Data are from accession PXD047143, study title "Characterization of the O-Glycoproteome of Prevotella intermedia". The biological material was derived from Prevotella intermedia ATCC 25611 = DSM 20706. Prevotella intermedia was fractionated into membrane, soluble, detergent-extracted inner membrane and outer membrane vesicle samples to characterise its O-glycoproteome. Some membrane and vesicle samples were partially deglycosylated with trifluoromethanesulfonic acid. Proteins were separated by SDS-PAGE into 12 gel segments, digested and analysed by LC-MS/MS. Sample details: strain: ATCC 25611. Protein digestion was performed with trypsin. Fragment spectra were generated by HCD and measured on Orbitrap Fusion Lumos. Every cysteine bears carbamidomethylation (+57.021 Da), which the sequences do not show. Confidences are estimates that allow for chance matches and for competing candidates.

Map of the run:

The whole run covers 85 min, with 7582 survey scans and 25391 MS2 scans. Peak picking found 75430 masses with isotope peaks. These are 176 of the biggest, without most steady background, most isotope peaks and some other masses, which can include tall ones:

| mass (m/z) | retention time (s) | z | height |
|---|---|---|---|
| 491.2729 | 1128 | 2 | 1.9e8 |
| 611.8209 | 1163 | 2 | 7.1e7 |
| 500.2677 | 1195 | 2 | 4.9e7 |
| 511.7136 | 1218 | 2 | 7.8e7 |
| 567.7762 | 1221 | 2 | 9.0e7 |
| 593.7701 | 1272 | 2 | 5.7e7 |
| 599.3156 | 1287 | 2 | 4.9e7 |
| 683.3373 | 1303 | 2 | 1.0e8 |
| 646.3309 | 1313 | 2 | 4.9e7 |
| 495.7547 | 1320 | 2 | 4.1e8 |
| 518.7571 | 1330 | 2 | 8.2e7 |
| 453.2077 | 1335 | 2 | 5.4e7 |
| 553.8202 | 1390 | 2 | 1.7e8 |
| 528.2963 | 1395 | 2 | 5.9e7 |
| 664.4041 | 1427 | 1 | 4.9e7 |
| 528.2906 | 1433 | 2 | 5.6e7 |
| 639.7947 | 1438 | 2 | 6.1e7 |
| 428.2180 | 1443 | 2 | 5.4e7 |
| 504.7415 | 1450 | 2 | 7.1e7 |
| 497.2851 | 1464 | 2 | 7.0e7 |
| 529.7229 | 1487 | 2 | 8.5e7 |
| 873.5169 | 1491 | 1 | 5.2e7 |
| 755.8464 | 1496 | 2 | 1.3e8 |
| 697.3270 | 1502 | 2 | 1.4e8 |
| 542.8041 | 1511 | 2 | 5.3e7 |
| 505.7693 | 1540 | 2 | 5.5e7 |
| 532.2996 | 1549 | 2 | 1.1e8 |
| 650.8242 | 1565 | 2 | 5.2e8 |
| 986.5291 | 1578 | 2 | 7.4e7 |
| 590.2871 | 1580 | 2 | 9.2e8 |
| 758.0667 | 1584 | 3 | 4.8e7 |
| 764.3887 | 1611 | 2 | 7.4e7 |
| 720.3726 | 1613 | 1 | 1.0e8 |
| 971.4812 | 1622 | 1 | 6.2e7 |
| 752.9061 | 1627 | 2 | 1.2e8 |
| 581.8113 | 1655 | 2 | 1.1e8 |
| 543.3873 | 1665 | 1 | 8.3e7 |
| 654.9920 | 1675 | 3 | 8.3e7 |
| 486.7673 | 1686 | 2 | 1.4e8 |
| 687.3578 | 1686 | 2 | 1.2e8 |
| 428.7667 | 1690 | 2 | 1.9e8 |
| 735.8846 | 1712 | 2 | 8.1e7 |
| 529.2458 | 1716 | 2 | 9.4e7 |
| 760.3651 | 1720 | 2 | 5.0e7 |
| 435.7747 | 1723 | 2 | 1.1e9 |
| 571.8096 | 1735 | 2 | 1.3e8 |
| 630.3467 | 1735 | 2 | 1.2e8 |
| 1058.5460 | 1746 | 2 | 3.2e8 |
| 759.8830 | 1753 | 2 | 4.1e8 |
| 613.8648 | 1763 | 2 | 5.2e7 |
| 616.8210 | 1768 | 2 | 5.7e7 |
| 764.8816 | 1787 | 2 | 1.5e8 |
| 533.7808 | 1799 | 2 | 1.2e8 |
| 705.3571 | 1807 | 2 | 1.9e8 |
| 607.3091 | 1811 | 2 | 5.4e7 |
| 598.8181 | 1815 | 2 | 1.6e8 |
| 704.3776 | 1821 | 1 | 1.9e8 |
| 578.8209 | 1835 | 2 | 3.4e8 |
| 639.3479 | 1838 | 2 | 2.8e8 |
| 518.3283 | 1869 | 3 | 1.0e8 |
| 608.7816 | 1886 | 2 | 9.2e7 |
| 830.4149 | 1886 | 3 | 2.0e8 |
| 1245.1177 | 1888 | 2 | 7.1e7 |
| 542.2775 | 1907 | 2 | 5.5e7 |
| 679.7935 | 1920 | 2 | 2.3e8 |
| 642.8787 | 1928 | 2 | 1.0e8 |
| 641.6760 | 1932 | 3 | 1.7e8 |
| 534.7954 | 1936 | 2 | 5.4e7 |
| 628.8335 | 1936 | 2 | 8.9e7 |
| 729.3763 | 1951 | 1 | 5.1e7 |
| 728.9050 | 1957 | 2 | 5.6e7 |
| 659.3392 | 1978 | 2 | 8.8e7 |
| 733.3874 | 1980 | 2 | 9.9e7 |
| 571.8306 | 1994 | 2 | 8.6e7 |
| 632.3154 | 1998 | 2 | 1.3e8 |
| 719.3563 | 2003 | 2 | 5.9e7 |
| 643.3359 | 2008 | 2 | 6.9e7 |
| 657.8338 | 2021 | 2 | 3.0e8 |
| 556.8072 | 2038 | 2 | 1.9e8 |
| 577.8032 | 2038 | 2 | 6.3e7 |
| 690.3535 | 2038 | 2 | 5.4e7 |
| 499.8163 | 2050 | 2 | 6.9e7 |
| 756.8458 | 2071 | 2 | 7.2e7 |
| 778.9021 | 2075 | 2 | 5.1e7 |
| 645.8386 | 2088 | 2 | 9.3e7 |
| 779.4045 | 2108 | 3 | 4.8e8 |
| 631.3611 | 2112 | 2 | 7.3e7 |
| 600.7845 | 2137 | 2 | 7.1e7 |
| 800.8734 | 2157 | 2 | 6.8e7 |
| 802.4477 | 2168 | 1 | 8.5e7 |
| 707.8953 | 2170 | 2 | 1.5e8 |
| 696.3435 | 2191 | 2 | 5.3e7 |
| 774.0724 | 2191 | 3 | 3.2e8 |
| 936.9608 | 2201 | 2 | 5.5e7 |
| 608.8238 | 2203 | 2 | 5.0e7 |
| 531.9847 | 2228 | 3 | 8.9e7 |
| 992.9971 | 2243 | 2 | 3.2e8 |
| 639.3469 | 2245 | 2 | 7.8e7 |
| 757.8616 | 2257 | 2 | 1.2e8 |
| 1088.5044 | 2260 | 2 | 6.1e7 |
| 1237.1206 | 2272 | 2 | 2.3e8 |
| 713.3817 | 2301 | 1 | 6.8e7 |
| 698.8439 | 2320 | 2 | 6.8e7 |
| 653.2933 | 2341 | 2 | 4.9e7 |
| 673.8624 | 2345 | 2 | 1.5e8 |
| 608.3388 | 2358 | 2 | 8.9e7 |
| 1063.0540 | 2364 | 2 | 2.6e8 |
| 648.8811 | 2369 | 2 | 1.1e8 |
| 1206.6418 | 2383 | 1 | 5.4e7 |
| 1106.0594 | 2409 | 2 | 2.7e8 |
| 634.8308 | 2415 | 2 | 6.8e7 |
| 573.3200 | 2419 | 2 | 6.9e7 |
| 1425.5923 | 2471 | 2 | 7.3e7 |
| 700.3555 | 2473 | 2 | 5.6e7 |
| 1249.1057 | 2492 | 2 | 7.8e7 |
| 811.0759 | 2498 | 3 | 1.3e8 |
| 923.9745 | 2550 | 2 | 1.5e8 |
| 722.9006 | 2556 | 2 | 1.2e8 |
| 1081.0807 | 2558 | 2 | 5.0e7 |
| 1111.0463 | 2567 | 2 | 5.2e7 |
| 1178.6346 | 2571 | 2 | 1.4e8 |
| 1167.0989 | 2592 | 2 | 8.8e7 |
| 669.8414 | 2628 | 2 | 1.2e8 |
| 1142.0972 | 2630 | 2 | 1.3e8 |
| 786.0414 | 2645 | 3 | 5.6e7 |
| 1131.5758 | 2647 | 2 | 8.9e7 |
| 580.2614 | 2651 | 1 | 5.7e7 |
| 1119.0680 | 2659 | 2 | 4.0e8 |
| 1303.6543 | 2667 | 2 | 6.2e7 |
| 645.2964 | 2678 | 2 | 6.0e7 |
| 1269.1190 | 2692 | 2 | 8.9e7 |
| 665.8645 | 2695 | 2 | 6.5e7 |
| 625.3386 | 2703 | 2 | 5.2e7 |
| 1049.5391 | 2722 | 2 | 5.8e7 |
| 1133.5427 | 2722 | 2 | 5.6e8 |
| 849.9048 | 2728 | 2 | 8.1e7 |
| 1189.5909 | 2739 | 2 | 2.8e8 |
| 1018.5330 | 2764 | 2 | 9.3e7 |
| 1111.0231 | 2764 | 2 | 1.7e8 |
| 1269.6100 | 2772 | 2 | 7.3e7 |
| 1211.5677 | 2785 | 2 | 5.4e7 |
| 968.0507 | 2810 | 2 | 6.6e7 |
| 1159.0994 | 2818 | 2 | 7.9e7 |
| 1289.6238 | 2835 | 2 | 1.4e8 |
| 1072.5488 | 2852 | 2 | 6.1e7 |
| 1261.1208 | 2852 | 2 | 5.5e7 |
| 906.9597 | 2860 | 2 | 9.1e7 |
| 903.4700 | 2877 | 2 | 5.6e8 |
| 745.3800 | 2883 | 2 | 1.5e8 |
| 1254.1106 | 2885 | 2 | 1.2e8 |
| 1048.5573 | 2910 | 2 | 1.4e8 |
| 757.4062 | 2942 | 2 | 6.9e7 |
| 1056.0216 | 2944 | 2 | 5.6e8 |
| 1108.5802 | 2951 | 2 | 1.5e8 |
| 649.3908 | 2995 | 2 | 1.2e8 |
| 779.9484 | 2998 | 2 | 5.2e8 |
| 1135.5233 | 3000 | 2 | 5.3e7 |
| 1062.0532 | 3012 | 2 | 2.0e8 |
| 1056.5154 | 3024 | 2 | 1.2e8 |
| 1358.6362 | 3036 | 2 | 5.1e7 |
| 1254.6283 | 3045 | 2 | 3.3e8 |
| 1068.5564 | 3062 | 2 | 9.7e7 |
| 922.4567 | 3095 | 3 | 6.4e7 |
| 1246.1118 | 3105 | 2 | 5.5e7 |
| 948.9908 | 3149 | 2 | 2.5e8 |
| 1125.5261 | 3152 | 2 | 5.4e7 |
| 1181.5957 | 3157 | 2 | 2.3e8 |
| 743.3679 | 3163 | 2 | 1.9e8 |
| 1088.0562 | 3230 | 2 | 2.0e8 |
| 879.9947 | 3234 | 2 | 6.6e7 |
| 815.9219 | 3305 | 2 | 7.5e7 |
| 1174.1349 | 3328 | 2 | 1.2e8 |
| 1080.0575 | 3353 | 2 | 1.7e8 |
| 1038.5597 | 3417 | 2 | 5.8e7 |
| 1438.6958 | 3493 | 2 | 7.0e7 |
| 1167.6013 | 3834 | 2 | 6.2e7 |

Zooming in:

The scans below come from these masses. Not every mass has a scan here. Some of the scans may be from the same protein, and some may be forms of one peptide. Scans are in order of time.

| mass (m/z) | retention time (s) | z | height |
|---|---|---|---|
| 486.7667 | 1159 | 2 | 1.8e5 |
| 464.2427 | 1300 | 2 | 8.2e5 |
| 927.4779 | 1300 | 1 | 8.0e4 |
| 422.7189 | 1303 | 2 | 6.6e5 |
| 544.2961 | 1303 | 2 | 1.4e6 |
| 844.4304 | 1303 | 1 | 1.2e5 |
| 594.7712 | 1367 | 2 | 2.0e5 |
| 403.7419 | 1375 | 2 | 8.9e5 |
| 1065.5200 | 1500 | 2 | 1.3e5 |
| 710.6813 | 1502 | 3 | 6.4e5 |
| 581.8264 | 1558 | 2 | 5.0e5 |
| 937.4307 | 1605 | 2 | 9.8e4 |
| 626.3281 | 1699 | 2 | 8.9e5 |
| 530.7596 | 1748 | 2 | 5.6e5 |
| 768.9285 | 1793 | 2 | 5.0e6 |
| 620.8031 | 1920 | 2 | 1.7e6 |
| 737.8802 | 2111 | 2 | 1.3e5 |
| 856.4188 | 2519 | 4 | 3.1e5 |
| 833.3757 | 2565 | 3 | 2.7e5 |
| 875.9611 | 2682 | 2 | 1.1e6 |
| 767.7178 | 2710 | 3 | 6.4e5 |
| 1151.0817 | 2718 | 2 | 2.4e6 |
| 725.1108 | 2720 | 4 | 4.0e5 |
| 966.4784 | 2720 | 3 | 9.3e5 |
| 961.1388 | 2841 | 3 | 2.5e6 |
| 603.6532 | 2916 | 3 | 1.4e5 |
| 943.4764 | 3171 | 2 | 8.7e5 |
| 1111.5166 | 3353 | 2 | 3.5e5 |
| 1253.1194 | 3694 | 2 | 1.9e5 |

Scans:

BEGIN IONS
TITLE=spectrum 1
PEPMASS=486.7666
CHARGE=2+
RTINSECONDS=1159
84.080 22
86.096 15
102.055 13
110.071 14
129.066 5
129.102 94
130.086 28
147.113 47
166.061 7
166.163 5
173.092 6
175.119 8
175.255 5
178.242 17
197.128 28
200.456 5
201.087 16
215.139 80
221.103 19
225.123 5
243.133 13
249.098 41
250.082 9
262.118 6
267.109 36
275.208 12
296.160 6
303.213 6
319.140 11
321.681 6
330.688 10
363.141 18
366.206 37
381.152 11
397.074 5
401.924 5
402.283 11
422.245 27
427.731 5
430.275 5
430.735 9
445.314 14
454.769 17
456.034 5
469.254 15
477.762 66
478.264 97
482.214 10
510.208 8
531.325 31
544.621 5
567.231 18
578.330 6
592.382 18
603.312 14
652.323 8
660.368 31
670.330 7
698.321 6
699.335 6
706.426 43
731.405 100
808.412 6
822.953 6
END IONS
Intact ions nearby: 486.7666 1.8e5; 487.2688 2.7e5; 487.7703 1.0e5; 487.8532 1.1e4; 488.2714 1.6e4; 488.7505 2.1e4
Best hit: EHNFGLKK (near certain)
Fragment ions: 84.080 K-NH3 immonium | 86.096 L/I immonium | 102.055 a_1 | 110.071 H immonium | 129.102 y_1-H2O | 130.086 y_1-NH3 | 147.113 y_1 | 249.098 b_2-H2O | 267.109 b_2 | 275.208 y_2 | 319.140 int. NFG | 363.141 b_3-H2O | 381.152 b_3 | 422.245 y_7^2 | 445.314 y_4 | 477.762 precursor-H2O^2 | 510.208 b_4-H2O | 567.231 b_5-H2O | 592.382 y_5 | 670.330 a_6 | 698.321 b_6 | 706.426 y_6 | 808.412 b_7-H2O

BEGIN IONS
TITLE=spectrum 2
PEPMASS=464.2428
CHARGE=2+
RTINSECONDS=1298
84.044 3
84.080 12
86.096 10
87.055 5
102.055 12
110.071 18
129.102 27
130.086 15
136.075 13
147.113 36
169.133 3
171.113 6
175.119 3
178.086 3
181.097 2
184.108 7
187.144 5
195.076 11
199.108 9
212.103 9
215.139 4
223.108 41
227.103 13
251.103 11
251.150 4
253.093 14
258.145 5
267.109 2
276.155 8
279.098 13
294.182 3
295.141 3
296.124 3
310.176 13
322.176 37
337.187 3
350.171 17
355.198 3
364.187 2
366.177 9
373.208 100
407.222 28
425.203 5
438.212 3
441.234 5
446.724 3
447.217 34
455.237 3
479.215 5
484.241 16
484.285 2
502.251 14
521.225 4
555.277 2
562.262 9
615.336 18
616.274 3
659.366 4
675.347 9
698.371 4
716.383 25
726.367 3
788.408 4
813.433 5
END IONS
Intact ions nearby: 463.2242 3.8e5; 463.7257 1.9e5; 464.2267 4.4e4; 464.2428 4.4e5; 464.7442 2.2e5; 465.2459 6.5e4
Best hit: NPTLEPEK (near certain)
Fragment ions: 84.044 E-H2O immonium | 84.080 K-NH3 immonium | 86.096 L/I immonium | 87.055 a_1 | 102.055 E immonium | 129.102 y_1-H2O | 130.086 y_1-NH3 | 147.113 y_1 | 171.113 int. PT-CO | 181.097 int. PT-H2O | 184.108 a_2 | 187.144 int. TL-CO | 195.076 b_2-NH3 | 199.108 int. PT | 212.103 b_2 | 215.139 int. TL | 227.103 int. EP | 258.145 y_2-H2O | 276.155 y_2 | 295.141 b_3-H2O | 296.124 b_3-NH3 | 355.198 y_3-H2O | 373.208 y_3 | 407.222 y_7^2 | 441.234 int. PTLE | 455.237 precursor-H2O^2 | 484.241 y_4-H2O | 502.251 y_4 | 555.277 b_5 | 615.336 y_5 | 698.371 y_6-H2O | 716.383 y_6 | 813.433 y_7
Probable second peptide in the scan: SYLHDYK (2+), giving 251.103 b_2 | 310.176 y_2 | 364.187 b_3 | 425.203 y_3 | 562.262 y_4 | 616.274 b_5 | 675.347 y_5

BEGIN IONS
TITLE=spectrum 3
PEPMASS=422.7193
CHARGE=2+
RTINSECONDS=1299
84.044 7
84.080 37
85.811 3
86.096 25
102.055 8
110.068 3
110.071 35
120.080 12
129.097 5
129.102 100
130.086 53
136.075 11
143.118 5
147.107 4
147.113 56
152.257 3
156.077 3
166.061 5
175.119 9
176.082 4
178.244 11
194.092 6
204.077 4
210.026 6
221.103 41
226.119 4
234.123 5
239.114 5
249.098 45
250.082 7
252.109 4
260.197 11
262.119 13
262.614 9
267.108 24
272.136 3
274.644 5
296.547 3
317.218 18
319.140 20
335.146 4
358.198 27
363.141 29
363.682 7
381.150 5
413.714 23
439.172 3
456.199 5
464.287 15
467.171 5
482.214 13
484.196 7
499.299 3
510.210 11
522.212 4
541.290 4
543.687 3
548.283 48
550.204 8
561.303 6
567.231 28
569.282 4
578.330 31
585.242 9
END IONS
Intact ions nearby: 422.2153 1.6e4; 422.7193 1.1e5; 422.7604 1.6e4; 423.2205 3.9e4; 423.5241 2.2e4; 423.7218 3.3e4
Compared with scan 1, this peptide measures about 128.09 Da lighter. Recurring here: that scan's b_2, b_3 and y_1. Moved by the same mass, divided by the ion's charge: scan 1's y_4 to 317.218 (y_3 here), y_5 to 464.287 (y_4 here), y_6 to 578.330 (y_5 here), y_7^2 to 358.198 (y_6^2 here).
Best hit: EHNFGLK (near certain)
Fragment ions: 84.044 E-H2O immonium | 84.080 K-NH3 immonium | 86.096 L/I immonium | 102.055 a_1 | 110.071 H immonium | 120.080 F immonium | 129.102 y_1-H2O | 130.086 y_1-NH3 | 147.113 y_1 | 234.123 int. NF-CO | 239.114 a_2 | 249.098 b_2-H2O | 252.109 int. HN | 260.197 y_2 | 262.119 int. NF | 267.108 b_2 | 317.218 y_3 | 319.140 int. NFG | 358.198 y_6^2 | 363.141 b_3-H2O | 381.150 b_3 | 413.714 precursor-H2O^2 | 456.199 int. HNFG | 464.287 y_4 | 510.210 b_4-H2O | 561.303 y_5-NH3 | 567.231 b_5-H2O | 578.330 y_5 | 585.242 b_5

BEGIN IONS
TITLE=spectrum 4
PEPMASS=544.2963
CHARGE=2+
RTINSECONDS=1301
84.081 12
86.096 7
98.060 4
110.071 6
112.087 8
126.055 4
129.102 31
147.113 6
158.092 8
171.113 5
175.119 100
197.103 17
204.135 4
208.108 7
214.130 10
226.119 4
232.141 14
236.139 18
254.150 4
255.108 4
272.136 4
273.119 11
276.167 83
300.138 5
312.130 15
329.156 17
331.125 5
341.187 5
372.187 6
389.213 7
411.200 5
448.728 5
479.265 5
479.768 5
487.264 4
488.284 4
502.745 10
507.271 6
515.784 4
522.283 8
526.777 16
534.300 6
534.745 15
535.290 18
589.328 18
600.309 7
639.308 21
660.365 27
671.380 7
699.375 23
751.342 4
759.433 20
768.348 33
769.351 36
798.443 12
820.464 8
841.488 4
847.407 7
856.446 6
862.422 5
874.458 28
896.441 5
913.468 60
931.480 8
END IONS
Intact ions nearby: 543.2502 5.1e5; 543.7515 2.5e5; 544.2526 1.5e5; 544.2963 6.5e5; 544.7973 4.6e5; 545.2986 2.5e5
Best hit: GRDVATVVDR (near certain)
Fragment ions: 112.087 R-NH3 immonium | 158.092 y_1-NH3 | 171.113 int. VA | 175.119 y_1 | 197.103 b_2-NH3 | 214.130 b_2 | 272.136 y_2-H2O | 273.119 y_2-NH3 | 312.130 b_3-NH3 | 329.156 b_3 | 341.187 b_7-H2O^2 | 372.187 y_3-NH3 | 389.213 y_3 | 411.200 b_4-NH3 | 448.728 b_9-NH3^2 | 488.284 y_4 | 507.271 y_9-NH3^2 | 515.784 y_9^2 | 535.290 precursor-H2O^2 | 589.328 y_5 | 600.309 b_6 | 660.365 y_6 | 671.380 a_7 | 699.375 b_7 | 759.433 y_7 | 798.443 b_8 | 856.446 y_8-H2O | 874.458 y_8 | 896.441 b_9-NH3 | 913.468 b_9

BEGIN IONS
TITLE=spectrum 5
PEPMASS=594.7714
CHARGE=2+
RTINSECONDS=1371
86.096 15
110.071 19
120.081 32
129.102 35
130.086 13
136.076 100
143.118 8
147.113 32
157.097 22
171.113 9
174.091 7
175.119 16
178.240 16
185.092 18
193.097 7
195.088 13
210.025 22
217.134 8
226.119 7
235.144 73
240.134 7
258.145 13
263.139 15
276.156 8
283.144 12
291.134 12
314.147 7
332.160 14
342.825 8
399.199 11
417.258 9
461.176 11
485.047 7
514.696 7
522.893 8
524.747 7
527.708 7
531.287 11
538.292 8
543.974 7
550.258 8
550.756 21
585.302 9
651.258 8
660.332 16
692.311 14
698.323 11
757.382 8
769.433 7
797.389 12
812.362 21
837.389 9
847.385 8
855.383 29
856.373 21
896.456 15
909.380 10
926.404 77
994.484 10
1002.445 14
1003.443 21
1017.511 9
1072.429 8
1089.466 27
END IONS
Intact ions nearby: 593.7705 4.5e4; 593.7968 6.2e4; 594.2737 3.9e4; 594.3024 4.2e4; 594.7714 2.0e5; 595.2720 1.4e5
Best hit: VYNNCYVEK (near certain)
Fragment ions: 129.102 y_1-H2O | 130.086 y_1-NH3 | 136.076 Y immonium | 147.113 y_1 | 235.144 a_2 | 258.145 y_2-H2O | 263.139 b_2 | 276.156 y_2 | 538.292 y_4 | 651.258 b_5 | 698.323 y_5 | 812.362 y_6 | 909.380 y_7-NH3 | 926.404 y_7 | 1072.429 y_8-NH3 | 1089.466 y_8

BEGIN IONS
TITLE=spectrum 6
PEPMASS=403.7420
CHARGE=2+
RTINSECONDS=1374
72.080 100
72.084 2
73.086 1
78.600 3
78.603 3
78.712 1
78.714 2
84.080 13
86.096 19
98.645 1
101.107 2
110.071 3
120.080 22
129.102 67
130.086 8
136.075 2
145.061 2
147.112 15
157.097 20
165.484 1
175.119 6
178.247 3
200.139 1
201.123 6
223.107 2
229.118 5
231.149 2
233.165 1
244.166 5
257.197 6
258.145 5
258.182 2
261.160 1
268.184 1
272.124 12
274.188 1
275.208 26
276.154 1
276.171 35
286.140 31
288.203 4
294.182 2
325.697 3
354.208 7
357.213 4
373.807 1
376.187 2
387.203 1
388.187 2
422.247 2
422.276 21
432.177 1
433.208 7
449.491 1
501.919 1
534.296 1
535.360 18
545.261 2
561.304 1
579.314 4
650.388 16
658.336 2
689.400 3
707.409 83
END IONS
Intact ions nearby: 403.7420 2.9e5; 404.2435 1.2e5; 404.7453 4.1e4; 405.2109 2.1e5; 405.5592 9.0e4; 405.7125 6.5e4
Best hit: VGDIFKK (near certain)
Fragment ions: 72.080 V immonium | 84.080 K-NH3 immonium | 86.096 L/I immonium | 101.107 K immonium | 120.080 F immonium | 129.102 a_2 | 130.086 y_1-NH3 | 147.112 y_1 | 157.097 b_2 | 201.123 int. DI-CO | 229.118 int. DI | 233.165 int. IF-CO | 257.197 y_2-H2O | 258.182 y_2-NH3 | 261.160 int. IF | 268.184 y_4^2 | 272.124 b_3 | 275.208 y_2 | 276.171 int. FK | 286.140 int. GDI | 325.697 y_5^2 | 354.208 y_6^2 | 376.187 int. DIF | 422.276 y_3 | 433.208 int. GDIF | 535.360 y_4 | 650.388 y_5 | 689.400 y_6-H2O | 707.409 y_6

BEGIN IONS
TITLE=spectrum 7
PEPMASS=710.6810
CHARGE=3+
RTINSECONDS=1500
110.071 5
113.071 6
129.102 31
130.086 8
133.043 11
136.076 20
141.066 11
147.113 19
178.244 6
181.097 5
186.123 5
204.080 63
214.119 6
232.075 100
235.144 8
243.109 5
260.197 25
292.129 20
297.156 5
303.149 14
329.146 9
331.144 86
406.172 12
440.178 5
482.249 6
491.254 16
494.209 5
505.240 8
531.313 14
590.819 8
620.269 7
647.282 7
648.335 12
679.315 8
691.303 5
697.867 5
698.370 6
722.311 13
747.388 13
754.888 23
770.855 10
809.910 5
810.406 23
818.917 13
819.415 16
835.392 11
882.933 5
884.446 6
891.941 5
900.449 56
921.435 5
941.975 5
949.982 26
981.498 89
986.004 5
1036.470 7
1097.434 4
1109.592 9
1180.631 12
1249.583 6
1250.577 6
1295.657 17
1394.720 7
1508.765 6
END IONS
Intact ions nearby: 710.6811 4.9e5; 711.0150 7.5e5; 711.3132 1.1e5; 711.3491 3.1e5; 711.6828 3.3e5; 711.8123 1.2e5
Best hit: CAVYQNVDAKPHTDAAEIK (near certain)
Fragment ions: 110.071 H immonium | 129.102 y_1-H2O | 130.086 y_1-NH3 | 133.043 a_1 | 136.076 Y immonium | 147.113 y_1 | 186.123 int. NV-CO | 204.080 a_2 | 214.119 int. NV | 232.075 b_2 | 243.109 int. QN | 260.197 y_2 | 292.129 int. YQ | 303.149 a_3 | 329.146 int. NVD | 331.144 b_3 | 406.172 int. YQN | 482.249 y_9-H2O^2 | 491.254 y_9^2 | 494.209 b_4 | 505.240 int. VYQN | 531.313 y_5 | 590.819 y_11^2 | 648.335 y_12^2 | 697.867 y_13^2 | 698.370 y_13^2 iso1 | 747.388 y_7 | 754.888 y_14^2 | 809.910 y_15-H2O^2 | 810.406 y_15-NH3^2 | 818.917 y_15^2 | 819.415 y_15^2 iso1 | 884.446 y_8 | 891.941 y_16-NH3^2 | 900.449 y_16^2 | 949.982 y_17^2 | 981.498 y_9 | 1109.592 y_10 | 1180.631 y_11 | 1295.657 y_12 | 1394.720 y_13 | 1508.765 y_14

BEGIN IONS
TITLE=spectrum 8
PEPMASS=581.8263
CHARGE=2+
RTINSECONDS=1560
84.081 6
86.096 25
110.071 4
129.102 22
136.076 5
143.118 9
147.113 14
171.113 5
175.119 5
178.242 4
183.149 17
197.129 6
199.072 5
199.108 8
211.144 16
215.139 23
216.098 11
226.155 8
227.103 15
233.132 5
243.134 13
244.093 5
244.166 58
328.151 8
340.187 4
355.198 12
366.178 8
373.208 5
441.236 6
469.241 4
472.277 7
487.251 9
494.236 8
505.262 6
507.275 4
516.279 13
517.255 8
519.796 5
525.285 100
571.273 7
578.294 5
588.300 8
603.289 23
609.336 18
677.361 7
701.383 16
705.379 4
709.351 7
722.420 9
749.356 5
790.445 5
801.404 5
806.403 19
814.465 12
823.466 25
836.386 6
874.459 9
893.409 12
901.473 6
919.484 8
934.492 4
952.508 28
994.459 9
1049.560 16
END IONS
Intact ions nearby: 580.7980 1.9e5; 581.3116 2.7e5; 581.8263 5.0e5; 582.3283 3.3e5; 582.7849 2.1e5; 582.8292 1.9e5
Best hit: LPETIHVEPK (near certain)
Fragment ions: 84.081 K-NH3 immonium | 86.096 L/I immonium | 110.071 H immonium | 129.102 y_1-H2O | 147.113 y_1 | 183.149 a_2 | 197.129 int. TI-H2O | 199.108 int. PE-CO | 211.144 b_2 | 215.139 int. TI | 226.155 y_2-H2O | 227.103 int. PE | 244.166 y_2 | 328.151 int. PET | 340.187 b_3 | 355.198 y_3-H2O | 366.178 int. HVE | 373.208 y_3 | 441.236 b_4 | 472.277 y_4 | 516.279 y_9-H2O^2 | 525.285 y_9^2 | 578.294 int. PETIH | 609.336 y_5 | 677.361 int. PETIHV | 722.420 y_6 | 790.445 b_7 | 823.466 y_7 | 901.473 b_8-H2O | 919.484 b_8 | 934.492 y_8-H2O | 952.508 y_8 | 1049.560 y_9

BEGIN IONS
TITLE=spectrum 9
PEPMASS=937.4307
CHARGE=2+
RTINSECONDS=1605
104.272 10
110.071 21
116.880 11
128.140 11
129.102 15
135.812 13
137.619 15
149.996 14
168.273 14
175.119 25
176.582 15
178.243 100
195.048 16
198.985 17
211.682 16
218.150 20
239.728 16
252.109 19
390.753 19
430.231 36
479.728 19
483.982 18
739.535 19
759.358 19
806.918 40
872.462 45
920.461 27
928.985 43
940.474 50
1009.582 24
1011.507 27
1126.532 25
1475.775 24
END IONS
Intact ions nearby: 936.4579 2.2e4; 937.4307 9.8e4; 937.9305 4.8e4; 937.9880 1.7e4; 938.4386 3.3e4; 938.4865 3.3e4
Best hit: no confident match

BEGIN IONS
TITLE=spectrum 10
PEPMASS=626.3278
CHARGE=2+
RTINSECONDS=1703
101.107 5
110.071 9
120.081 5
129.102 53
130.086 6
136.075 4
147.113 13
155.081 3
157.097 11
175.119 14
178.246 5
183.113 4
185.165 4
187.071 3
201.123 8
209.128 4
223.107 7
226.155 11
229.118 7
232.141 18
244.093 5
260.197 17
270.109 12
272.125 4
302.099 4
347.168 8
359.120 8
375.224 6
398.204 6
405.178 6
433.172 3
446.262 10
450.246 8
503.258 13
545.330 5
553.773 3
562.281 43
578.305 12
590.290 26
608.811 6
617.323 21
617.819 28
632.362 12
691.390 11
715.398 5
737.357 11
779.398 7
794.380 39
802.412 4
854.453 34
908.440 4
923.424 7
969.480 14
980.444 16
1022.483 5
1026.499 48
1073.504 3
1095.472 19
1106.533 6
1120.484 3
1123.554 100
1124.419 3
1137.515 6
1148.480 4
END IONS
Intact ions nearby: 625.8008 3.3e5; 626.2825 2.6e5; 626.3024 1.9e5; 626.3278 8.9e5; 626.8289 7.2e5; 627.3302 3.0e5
Best hit: KPGDYLQFQR (near certain)
Fragment ions: 101.107 a_1 | 120.081 F immonium | 136.075 Y immonium | 155.081 int. PG | 175.119 y_1 | 209.128 b_2-NH3 | 226.155 b_2 | 270.109 int. PGD | 398.204 b_4 | 433.172 int. PGDY | 450.246 y_3 | 553.773 y_9-NH3^2 | 562.281 y_9^2 | 578.305 y_4 | 617.323 precursor-H2O^2 | 617.819 precursor-NH3^2 | 691.390 y_5 | 802.412 b_7 | 854.453 y_6 | 969.480 y_7 | 1026.499 y_8 | 1106.533 y_9-NH3 | 1123.554 y_9
Probable second peptide in the scan: LDNEM(ox)SVADLK (2+), giving 147.113 y_1 | 229.118 b_2 | 260.197 y_2 | 375.224 y_3 | 446.262 y_4 | 545.330 y_5 | 632.362 y_6 | 779.398 y_7 | 908.440 y_8 | 1022.483 y_9 | 1137.515 y_10

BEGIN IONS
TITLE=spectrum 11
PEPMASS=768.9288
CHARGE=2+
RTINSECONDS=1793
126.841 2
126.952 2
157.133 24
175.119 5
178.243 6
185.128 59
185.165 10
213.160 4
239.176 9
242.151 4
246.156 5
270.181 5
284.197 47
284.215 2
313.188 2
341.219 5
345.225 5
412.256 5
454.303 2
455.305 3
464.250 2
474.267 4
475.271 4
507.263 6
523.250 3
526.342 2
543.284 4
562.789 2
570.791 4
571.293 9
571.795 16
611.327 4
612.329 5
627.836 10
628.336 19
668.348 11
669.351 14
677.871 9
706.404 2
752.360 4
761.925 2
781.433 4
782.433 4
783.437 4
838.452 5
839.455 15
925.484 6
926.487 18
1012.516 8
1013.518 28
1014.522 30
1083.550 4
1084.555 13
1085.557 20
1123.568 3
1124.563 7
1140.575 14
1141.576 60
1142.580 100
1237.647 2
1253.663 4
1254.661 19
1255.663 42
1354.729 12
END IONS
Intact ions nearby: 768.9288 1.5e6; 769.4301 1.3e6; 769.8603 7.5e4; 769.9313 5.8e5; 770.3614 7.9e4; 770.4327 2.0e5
Best hit: AIVIGASSGIGHEVAR (near certain)
Fragment ions: 157.133 a_2 | 175.119 y_1 | 185.128 b_2 | 242.151 int. IGA | 246.156 y_2 | 270.181 int. VIG | 284.197 b_3 | 341.219 int. VIGA | 345.225 y_3 | 454.303 b_5 | 474.267 y_4 | 570.791 y_12^2 | 611.327 y_5 | 668.348 y_6 | 781.433 y_7 | 838.452 y_8 | 925.484 y_9 | 1012.516 y_10 | 1083.550 y_11 | 1140.575 y_12 | 1253.663 y_13

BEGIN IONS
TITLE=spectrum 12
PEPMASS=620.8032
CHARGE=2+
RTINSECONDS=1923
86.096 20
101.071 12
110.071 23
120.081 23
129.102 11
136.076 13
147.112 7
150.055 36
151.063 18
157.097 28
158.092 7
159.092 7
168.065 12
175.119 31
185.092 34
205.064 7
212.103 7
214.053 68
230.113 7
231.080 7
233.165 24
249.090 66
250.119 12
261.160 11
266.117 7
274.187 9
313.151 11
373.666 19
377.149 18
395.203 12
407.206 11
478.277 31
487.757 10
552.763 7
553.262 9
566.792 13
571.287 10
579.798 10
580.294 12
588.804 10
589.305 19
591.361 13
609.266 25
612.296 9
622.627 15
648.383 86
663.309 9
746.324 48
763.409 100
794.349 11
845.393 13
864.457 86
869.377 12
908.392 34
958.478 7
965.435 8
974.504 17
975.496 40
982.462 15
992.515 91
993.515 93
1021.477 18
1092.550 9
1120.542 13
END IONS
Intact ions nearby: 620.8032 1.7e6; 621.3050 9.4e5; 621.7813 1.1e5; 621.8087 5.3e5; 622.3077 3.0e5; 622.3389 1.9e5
Best hit: TM(ox)QTN(deam)GLGFVR (near certain)
Fragment ions: 86.096 L/I immonium | 101.071 Q immonium | 120.081 F immonium | 158.092 y_1-NH3 | 175.119 y_1 | 185.092 b_2-CH4SO | 212.103 int. QT-H2O | 230.113 int. QT | 231.080 b_2-H2O | 249.090 b_2 | 274.187 y_2 | 313.151 b_3-CH4SO | 377.149 b_3 | 478.277 y_4 | 487.757 y_9-H2O^2 | 588.804 precursor-CH4SO^2 | 591.361 y_5 | 612.296 precursor-NH3^2 | 648.383 y_6 | 763.409 y_7 | 864.457 y_8 | 974.504 y_9-H2O | 975.496 y_9-NH3 | 992.515 y_9 | 993.515 y_9 iso1

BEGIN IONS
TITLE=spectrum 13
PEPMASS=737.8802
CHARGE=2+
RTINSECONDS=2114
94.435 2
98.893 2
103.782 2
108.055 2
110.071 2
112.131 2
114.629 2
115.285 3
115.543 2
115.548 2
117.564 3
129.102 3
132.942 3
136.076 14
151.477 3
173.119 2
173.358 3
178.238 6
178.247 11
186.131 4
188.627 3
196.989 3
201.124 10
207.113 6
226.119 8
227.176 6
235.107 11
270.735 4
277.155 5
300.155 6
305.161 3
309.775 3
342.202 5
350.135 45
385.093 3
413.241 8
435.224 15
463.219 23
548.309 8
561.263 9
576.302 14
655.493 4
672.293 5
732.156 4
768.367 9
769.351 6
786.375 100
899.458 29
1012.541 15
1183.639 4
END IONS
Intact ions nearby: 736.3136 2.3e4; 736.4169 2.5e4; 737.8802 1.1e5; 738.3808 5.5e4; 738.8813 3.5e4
Best hit: YADIIIPQGGDNAK (very likely)
Fragment ions: 129.102 y_1-H2O | 136.076 Y immonium | 201.124 y_2-NH3 | 207.113 a_2 | 226.119 int. PQ | 227.176 int. II | 235.107 b_2 | 300.155 int. ADI | 342.202 int. DII | 350.135 b_3 | 413.241 int. ADII | 435.224 a_4 | 463.219 b_4 | 548.309 a_5 | 561.263 y_6 | 576.302 b_5 | 672.293 y_7-NH3 | 768.367 y_8-H2O | 769.351 y_8-NH3 | 786.375 y_8 | 899.458 y_9 | 1012.541 y_10

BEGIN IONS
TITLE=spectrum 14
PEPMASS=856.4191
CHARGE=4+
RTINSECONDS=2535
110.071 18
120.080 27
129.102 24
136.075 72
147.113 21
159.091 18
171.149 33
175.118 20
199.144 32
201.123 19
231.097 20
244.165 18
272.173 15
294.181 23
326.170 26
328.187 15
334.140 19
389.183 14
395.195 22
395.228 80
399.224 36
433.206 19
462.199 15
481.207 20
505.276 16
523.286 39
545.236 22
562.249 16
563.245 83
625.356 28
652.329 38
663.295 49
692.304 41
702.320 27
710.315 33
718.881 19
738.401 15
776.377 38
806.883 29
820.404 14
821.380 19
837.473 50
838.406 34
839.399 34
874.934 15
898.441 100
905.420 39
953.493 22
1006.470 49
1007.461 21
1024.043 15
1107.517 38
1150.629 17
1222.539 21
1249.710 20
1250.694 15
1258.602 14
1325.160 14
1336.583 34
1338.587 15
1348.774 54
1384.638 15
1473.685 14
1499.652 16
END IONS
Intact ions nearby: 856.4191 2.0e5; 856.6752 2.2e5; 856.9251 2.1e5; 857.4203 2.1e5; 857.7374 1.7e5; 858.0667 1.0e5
Best hit: VVEALPPHHVAVVPLDSYYNDTTELTEEER (very likely)
Fragment ions: 110.071 H immonium | 136.075 Y immonium | 171.149 a_2 | 175.118 y_1 | 199.144 b_2 | 326.170 int. PLD | 328.187 b_3 | 399.224 b_4 | 433.206 y_3 | 562.249 y_4 | 625.356 b_12^2 | 663.295 y_5 | 776.377 y_6 | 837.473 b_16^2 | 905.420 y_7 | 1006.470 y_8 | 1107.517 y_9 | 1150.629 b_11 | 1222.539 y_10 | 1249.710 b_12 | 1336.583 y_11 | 1348.774 b_13 | 1499.652 y_12

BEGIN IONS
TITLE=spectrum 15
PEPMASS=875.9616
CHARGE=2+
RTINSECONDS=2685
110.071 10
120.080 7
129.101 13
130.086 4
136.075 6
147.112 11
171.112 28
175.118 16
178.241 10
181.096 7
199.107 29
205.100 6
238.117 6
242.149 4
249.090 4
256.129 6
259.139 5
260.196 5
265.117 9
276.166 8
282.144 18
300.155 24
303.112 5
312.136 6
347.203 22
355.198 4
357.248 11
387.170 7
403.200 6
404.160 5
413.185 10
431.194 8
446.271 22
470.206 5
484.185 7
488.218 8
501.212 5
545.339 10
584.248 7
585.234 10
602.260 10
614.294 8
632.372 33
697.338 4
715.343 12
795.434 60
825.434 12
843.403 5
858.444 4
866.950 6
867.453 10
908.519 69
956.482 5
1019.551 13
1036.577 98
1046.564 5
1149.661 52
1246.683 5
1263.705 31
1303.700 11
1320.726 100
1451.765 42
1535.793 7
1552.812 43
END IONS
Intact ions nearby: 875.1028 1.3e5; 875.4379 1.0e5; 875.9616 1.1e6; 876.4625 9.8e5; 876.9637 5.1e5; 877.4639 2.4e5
Best hit: TPTMGNLQLYSVVATR (near certain)
Fragment ions: 136.075 Y immonium | 171.112 a_2 | 175.118 y_1 | 181.096 b_2-H2O | 199.107 b_2 | 242.149 int. LQ | 259.139 y_2-NH3 | 276.166 y_2 | 282.144 b_3-H2O | 300.155 b_3 | 303.112 int. MGN | 347.203 y_3 | 387.170 int. PTMG | 403.200 a_4 | 404.160 int. TMGN | 413.185 b_4-H2O | 431.194 b_4 | 446.271 y_4 | 470.206 b_5-H2O | 488.218 b_5 | 501.212 int. PTMGN | 545.339 y_5 | 584.248 b_6-H2O | 585.234 b_6-NH3 | 602.260 b_6 | 614.294 int. PTMGNL | 632.372 y_6 | 697.338 b_7-H2O | 715.343 b_7 | 795.434 y_7 | 825.434 y_15^2 | 843.403 b_8 | 866.950 precursor-H2O^2 | 867.453 precursor-NH3^2 | 908.519 y_8 | 956.482 b_9 | 1019.551 y_9-NH3 | 1036.577 y_9 | 1149.661 y_10 | 1246.683 y_11-NH3 | 1263.705 y_11 | 1303.700 y_12-NH3 | 1320.726 y_12 | 1451.765 y_13 | 1535.793 y_14-NH3 | 1552.812 y_14

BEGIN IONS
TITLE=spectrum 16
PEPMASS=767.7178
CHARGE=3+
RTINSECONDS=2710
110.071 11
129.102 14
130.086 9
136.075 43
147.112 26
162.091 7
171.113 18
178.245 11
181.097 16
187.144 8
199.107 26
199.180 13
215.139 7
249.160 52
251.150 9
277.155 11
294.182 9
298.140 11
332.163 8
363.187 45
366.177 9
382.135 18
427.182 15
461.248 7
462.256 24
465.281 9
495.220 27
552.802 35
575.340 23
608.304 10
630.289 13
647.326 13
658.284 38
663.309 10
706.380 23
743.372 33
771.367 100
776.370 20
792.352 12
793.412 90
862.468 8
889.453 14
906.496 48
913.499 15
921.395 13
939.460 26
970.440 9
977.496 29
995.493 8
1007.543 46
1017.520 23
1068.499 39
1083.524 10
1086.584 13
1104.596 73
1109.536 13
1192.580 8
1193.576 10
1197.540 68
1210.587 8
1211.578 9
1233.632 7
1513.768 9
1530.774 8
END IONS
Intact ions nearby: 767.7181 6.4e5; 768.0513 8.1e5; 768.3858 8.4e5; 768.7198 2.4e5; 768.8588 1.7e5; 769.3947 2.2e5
Best hit: YIEDHLPAEEPTLSMLVSEK (near certain)
Fragment ions: 110.071 H immonium | 129.102 y_1-H2O | 130.086 y_1-NH3 | 136.075 Y immonium | 147.112 y_1 | 171.113 int. PT-CO | 181.097 int. PT-H2O | 187.144 int. TL-CO | 199.107 int. PT | 215.139 int. TL | 249.160 a_2 | 251.150 int. HL | 277.155 b_2 | 298.140 int. PAE | 332.163 int. LSM | 363.187 y_3 | 366.177 int. DHL | 382.135 int. EDH | 427.182 int. PAEE | 462.256 y_4 | 495.220 int. IEDH | 552.802 y_10^2 | 575.340 y_5 | 630.289 a_5 | 658.284 b_5 | 706.380 y_6 | 743.372 a_6 | 771.367 b_6 | 793.412 y_7 | 906.496 y_8 | 939.460 b_8 | 1007.543 y_9 | 1068.499 b_9 | 1086.584 y_10-H2O | 1104.596 y_10 | 1197.540 b_10 | 1233.632 y_11 | 1530.774 y_14

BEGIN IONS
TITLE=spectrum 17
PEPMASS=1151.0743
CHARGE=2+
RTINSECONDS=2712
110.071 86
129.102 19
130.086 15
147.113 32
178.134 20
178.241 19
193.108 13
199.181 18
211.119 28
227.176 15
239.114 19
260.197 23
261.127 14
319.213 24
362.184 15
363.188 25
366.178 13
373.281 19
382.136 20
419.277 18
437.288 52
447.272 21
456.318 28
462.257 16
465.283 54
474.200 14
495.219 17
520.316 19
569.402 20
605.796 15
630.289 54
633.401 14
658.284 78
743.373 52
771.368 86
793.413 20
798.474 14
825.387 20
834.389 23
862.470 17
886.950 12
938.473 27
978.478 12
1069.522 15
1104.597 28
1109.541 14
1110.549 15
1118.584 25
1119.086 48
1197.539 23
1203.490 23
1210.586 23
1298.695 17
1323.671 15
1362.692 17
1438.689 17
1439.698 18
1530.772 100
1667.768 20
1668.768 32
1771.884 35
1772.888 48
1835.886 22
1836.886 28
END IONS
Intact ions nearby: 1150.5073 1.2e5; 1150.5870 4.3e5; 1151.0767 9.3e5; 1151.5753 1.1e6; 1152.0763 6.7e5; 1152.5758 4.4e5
Same neutral mass as scan 16, at another charge and at about the same time. The peaks in common include that scan's b_6, b_10, y_1, y_3, y_4, y_7, y_10 and y_14.
Best hit: YIEDHLPAEEPTLSMLVSEK (very likely)
Fragment ions: 110.071 H immonium | 129.102 y_1-H2O | 130.086 y_1-NH3 | 147.113 y_1 | 363.188 y_3 | 366.178 int. DHL | 382.136 int. EDH | 462.257 y_4 | 495.219 int. IEDH | 630.289 a_5 | 658.284 b_5 | 743.373 a_6 | 771.368 b_6 | 793.413 y_7 | 1104.597 y_10 | 1197.539 b_10 | 1362.692 y_12 | 1530.772 y_14

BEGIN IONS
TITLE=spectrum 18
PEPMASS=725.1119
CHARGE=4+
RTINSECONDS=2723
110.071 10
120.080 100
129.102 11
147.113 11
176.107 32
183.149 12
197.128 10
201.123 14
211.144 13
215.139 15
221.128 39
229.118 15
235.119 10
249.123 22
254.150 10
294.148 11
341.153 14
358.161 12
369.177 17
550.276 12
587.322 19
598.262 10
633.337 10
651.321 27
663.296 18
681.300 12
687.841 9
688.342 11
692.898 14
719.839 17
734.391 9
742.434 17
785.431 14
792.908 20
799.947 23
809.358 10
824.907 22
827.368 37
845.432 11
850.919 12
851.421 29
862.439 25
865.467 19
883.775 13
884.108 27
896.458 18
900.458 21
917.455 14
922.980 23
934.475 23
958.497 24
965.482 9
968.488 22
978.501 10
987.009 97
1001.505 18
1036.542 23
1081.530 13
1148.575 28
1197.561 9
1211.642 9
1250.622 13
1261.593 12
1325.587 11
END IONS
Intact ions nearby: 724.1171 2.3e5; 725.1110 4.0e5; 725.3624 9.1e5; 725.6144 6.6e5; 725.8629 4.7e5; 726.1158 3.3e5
Best hit: FTDIRPGFVDTPLLSESSHFPM(ox)LM(ox)K (near certain)
Fragment ions: 110.071 H immonium | 120.080 F immonium | 129.102 y_1-H2O | 147.113 y_1 | 221.128 a_2 | 249.123 b_2 | 294.148 y_2 | 550.276 y_14^3 | 587.322 y_5-CH4SO | 633.337 b_5 | 651.321 y_5 | 663.296 y_11^2 | 687.841 y_12-CH4SO^2 | 688.342 y_24^4 | 719.839 y_12^2 | 734.391 y_6-CH4SO | 792.908 y_14-CH4SO^2 | 824.907 y_14^2 | 845.432 y_22^3 | 883.775 y_23^3 | 884.108 y_23^3 iso1 | 917.455 y_24^3 | 934.475 b_8 | 1148.575 b_10 | 1261.593 y_11-CH4SO | 1325.587 y_11

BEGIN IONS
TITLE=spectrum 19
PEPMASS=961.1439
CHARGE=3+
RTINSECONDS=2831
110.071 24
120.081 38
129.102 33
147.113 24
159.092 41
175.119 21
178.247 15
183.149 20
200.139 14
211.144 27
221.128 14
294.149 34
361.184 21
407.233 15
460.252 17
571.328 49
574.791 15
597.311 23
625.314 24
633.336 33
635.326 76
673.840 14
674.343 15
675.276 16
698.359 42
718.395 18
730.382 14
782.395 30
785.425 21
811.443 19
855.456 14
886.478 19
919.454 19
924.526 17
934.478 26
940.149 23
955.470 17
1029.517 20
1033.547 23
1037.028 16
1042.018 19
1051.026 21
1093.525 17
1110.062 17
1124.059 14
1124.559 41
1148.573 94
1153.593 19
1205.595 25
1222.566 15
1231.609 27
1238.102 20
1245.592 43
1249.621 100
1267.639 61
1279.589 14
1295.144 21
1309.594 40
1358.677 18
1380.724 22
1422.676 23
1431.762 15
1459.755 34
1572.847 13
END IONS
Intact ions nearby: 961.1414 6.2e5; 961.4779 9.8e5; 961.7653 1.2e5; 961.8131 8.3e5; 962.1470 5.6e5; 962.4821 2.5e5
Relative to scan 18, the neutral mass is about 16.01 Da lighter. The peaks in common include that scan's b_5, b_8, b_10, y_1 and y_2. Shifted by that mass: that scan's y_5 to 635.326, y_11 to 1309.594.
Best hit: FTDIRPGFVDTPLLSESSHFPMLM(ox)K (near certain)
Fragment ions: 110.071 H immonium | 120.081 F immonium | 129.102 y_1-H2O | 147.113 y_1 | 183.149 int. PL-CO | 211.144 int. PL | 221.128 a_2 | 294.149 y_2 | 407.233 y_3 | 571.328 y_5-CH4SO | 574.791 b_10^2 | 625.314 b_11^2 | 633.336 b_5 | 635.326 y_5 | 673.840 b_12^2 | 674.343 b_12^2 iso1 | 718.395 y_6-CH4SO | 730.382 b_6 | 782.395 y_6 | 855.456 y_7-CH4SO | 919.454 y_7 | 934.478 b_8 | 955.470 precursor-NH3^3 | 1029.517 y_9-CH4SO | 1033.547 b_9 | 1042.018 b_19-NH3^2 | 1093.525 y_9 | 1124.059 b_20^2 | 1148.573 b_10 | 1222.566 y_10 | 1231.609 b_11-H2O | 1238.102 b_22^2 | 1245.592 y_11-CH4SO | 1249.621 b_11 | 1309.594 y_11 | 1358.677 y_24-H2O^2 | 1422.676 y_12 | 1431.762 a_13 | 1459.755 b_13 | 1572.847 b_14

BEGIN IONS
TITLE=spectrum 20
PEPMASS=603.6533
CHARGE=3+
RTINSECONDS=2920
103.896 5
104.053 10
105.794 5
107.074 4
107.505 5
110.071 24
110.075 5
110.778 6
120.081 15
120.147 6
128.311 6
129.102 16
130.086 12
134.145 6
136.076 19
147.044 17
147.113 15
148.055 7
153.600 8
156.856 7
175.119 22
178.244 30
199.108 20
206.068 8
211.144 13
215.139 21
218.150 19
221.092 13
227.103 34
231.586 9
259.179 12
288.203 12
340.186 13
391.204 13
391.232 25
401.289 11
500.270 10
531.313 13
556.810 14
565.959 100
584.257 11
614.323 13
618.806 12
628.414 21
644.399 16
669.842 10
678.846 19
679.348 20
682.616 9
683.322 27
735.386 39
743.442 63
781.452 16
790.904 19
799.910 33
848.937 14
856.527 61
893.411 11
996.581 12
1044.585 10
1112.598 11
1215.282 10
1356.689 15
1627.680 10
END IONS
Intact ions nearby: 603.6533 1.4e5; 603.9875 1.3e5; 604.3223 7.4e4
Best hit: LPEIEDLSMHLAEIAK (near certain)
Fragment ions: 104.053 M immonium | 110.071 H immonium | 129.102 y_1-H2O | 130.086 y_1-NH3 | 147.113 y_1 | 211.144 b_2 | 218.150 y_2 | 340.186 b_3 | 391.232 y_7^2 | 500.270 y_9^2 | 531.313 y_5 | 556.810 y_10^2 | 565.959 y_15^3 | 584.257 int. PEIED | 614.323 y_11^2 | 644.399 y_6 | 669.842 y_12-H2O^2 | 678.846 y_12^2 | 679.348 y_12^2 iso1 | 735.386 y_13^2 | 781.452 y_7 | 790.904 y_14-H2O^2 | 799.910 y_14^2 | 1356.689 y_12

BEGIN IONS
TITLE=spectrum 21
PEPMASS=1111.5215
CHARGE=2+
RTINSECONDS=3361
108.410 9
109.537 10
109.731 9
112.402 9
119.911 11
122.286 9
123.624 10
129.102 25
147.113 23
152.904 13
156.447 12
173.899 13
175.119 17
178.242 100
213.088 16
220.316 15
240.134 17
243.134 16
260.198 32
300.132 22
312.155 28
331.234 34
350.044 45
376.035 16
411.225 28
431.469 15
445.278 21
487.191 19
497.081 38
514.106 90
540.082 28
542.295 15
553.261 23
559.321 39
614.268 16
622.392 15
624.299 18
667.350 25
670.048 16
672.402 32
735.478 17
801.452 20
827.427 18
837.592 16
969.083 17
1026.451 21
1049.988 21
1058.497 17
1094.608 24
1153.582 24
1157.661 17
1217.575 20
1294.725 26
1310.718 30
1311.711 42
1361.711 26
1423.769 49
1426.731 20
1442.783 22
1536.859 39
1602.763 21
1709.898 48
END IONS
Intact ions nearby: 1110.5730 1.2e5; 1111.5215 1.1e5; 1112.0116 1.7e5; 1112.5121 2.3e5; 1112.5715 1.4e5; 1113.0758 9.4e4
Best hit: no peptide assigned

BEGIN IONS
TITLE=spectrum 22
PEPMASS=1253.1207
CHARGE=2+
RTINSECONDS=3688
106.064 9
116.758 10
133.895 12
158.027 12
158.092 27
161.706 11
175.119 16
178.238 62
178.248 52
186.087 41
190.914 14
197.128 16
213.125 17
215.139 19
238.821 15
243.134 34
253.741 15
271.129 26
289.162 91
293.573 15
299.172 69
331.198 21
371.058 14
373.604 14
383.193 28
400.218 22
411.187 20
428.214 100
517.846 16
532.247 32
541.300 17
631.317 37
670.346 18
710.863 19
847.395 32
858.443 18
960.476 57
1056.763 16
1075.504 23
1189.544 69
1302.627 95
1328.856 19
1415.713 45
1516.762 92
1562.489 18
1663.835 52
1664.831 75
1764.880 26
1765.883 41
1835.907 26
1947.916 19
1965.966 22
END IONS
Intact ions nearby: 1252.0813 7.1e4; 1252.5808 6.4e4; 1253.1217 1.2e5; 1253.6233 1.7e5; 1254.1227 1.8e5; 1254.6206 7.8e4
Best hit: NALEIEATFTIINDISEVQDNR (very likely)
Fragment ions: 158.092 a_2 | 175.119 y_1 | 186.087 b_2 | 197.128 int. TI-H2O | 215.139 int. TI | 243.134 int. LE | 289.162 y_2 | 299.172 b_3 | 400.218 a_4 | 411.187 b_4-NH3 | 428.214 b_4 | 532.247 y_4 | 541.300 b_5 | 631.317 y_5 | 670.346 b_6 | 847.395 y_7 | 960.476 y_8 | 1075.504 y_9 | 1189.544 y_10 | 1302.627 y_11 | 1415.713 y_12 | 1516.762 y_13 | 1663.835 y_14 | 1664.831 y_14 iso1 | 1764.880 y_15 | 1765.883 y_15 iso1 | 1835.907 y_16 | 1947.916 y_17-NH3

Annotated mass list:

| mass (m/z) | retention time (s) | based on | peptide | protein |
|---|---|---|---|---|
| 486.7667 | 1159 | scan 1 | EHNFGLKK | Uncharacterized protein (A0A2G8I8C7) |
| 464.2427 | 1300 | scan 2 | NPTLEPEK | SDR family NAD(P)-dependent oxidoreductase (A0A3R8G731) |
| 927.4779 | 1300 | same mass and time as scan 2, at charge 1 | NPTLEPEK | SDR family NAD(P)-dependent oxidoreductase (A0A3R8G731) |
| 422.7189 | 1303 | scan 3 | EHNFGLK | Uncharacterized protein (A0A2G8I8C7) |
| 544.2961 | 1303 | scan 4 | GRDVATVVDR | udk |
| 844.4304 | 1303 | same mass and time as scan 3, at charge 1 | EHNFGLK | Uncharacterized protein (A0A2G8I8C7) |
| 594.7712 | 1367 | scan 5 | VYNNCYVEK | Glutamine--tRNA ligase (A0A2A6EHK1) |
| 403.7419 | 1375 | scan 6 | VGDIFKK | Uncharacterized protein (A0A2G8IBR2) |
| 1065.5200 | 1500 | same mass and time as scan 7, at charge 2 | CAVYQNVDAKPHTDAAEIK | fabD |
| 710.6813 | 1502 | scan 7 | CAVYQNVDAKPHTDAAEIK | fabD |
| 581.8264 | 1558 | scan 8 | LPETIHVEPK | udk |
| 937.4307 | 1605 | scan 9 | unknown | - |
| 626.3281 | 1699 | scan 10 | KPGDYLQFQR | Glutamine--tRNA ligase (A0A2A6EHK1) |
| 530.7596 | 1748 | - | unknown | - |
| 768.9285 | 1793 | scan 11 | AIVIGASSGIGHEVAR | SDR family NAD(P)-dependent oxidoreductase (A0A3R8G731) |
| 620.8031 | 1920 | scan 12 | TM(ox)QTN(deam)GLGFVR | SDR family NAD(P)-dependent oxidoreductase (A0A3R8G731) |
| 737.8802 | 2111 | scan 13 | YADIIIPQGGDNAK | udk |
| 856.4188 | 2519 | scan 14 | VVEALPPHHVAVVPLDSYYNDTTELTEEER | udk |
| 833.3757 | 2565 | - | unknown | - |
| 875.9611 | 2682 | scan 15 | TPTMGNLQLYSVVATR | NADPH-dependent oxidoreductase (A0A2M8MAF2) |
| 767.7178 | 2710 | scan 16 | YIEDHLPAEEPTLSMLVSEK | 4-hydroxythreonine-4-phosphate dehydrogenase (A0A246ET12) |
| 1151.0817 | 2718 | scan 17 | YIEDHLPAEEPTLSMLVSEK | 4-hydroxythreonine-4-phosphate dehydrogenase (A0A246ET12) |
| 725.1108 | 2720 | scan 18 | FTDIRPGFVDTPLLSESSHFPM(ox)LM(ox)K | SDR family NAD(P)-dependent oxidoreductase (A0A3R8G731) |
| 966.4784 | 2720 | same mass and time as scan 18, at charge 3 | FTDIRPGFVDTPLLSESSHFPM(ox)LM(ox)K | SDR family NAD(P)-dependent oxidoreductase (A0A3R8G731) |
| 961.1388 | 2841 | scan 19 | FTDIRPGFVDTPLLSESSHFPMLM(ox)K | SDR family NAD(P)-dependent oxidoreductase (A0A3R8G731) |
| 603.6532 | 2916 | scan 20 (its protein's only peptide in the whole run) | LPEIEDLSMHLAEIAK | Toxin HipA (A0A2G8I7G0) (rests on one peptide) |
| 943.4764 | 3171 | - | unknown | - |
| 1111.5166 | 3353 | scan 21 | unknown | - |
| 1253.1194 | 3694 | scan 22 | NALEIEATFTIINDISEVQDNR | 4-hydroxythreonine-4-phosphate dehydrogenase (A0A246ET12) |

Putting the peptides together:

- Scans 1 and 3: 2 peptides of Uncharacterized protein (CTI18_12820, A0A2G8I8C7). These scans cover residues 102-109 of its 205 residues.
- Scans 2, 11, 12, 18 and 19: 4 peptides of SDR family NAD(P)-dependent oxidoreductase (D2S45_03225, A0A3R8G731). These scans cover residues 4-19, 88-95, 99-109 and 171-195 of its 242 residues.
- Scans 4, 8, 13 and 14: 4 peptides of Uridine kinase (udk, A0A2G9IEV2). These scans cover residues 25-54, 96-105, 151-160 and 179-192 of its 210 residues.
- Scans 5 and 10: 2 peptides of Glutamine--tRNA ligase (CLI71_03010, A0A2A6EHK1). These scans cover residues 516-524 and 530-539 of its 573 residues.
- Scans 16, 17 and 22: 2 peptides of 4-hydroxythreonine-4-phosphate dehydrogenase (CTI18_00200, A0A246ET12). These scans cover residues 53-74 and 138-157 of its 363 residues.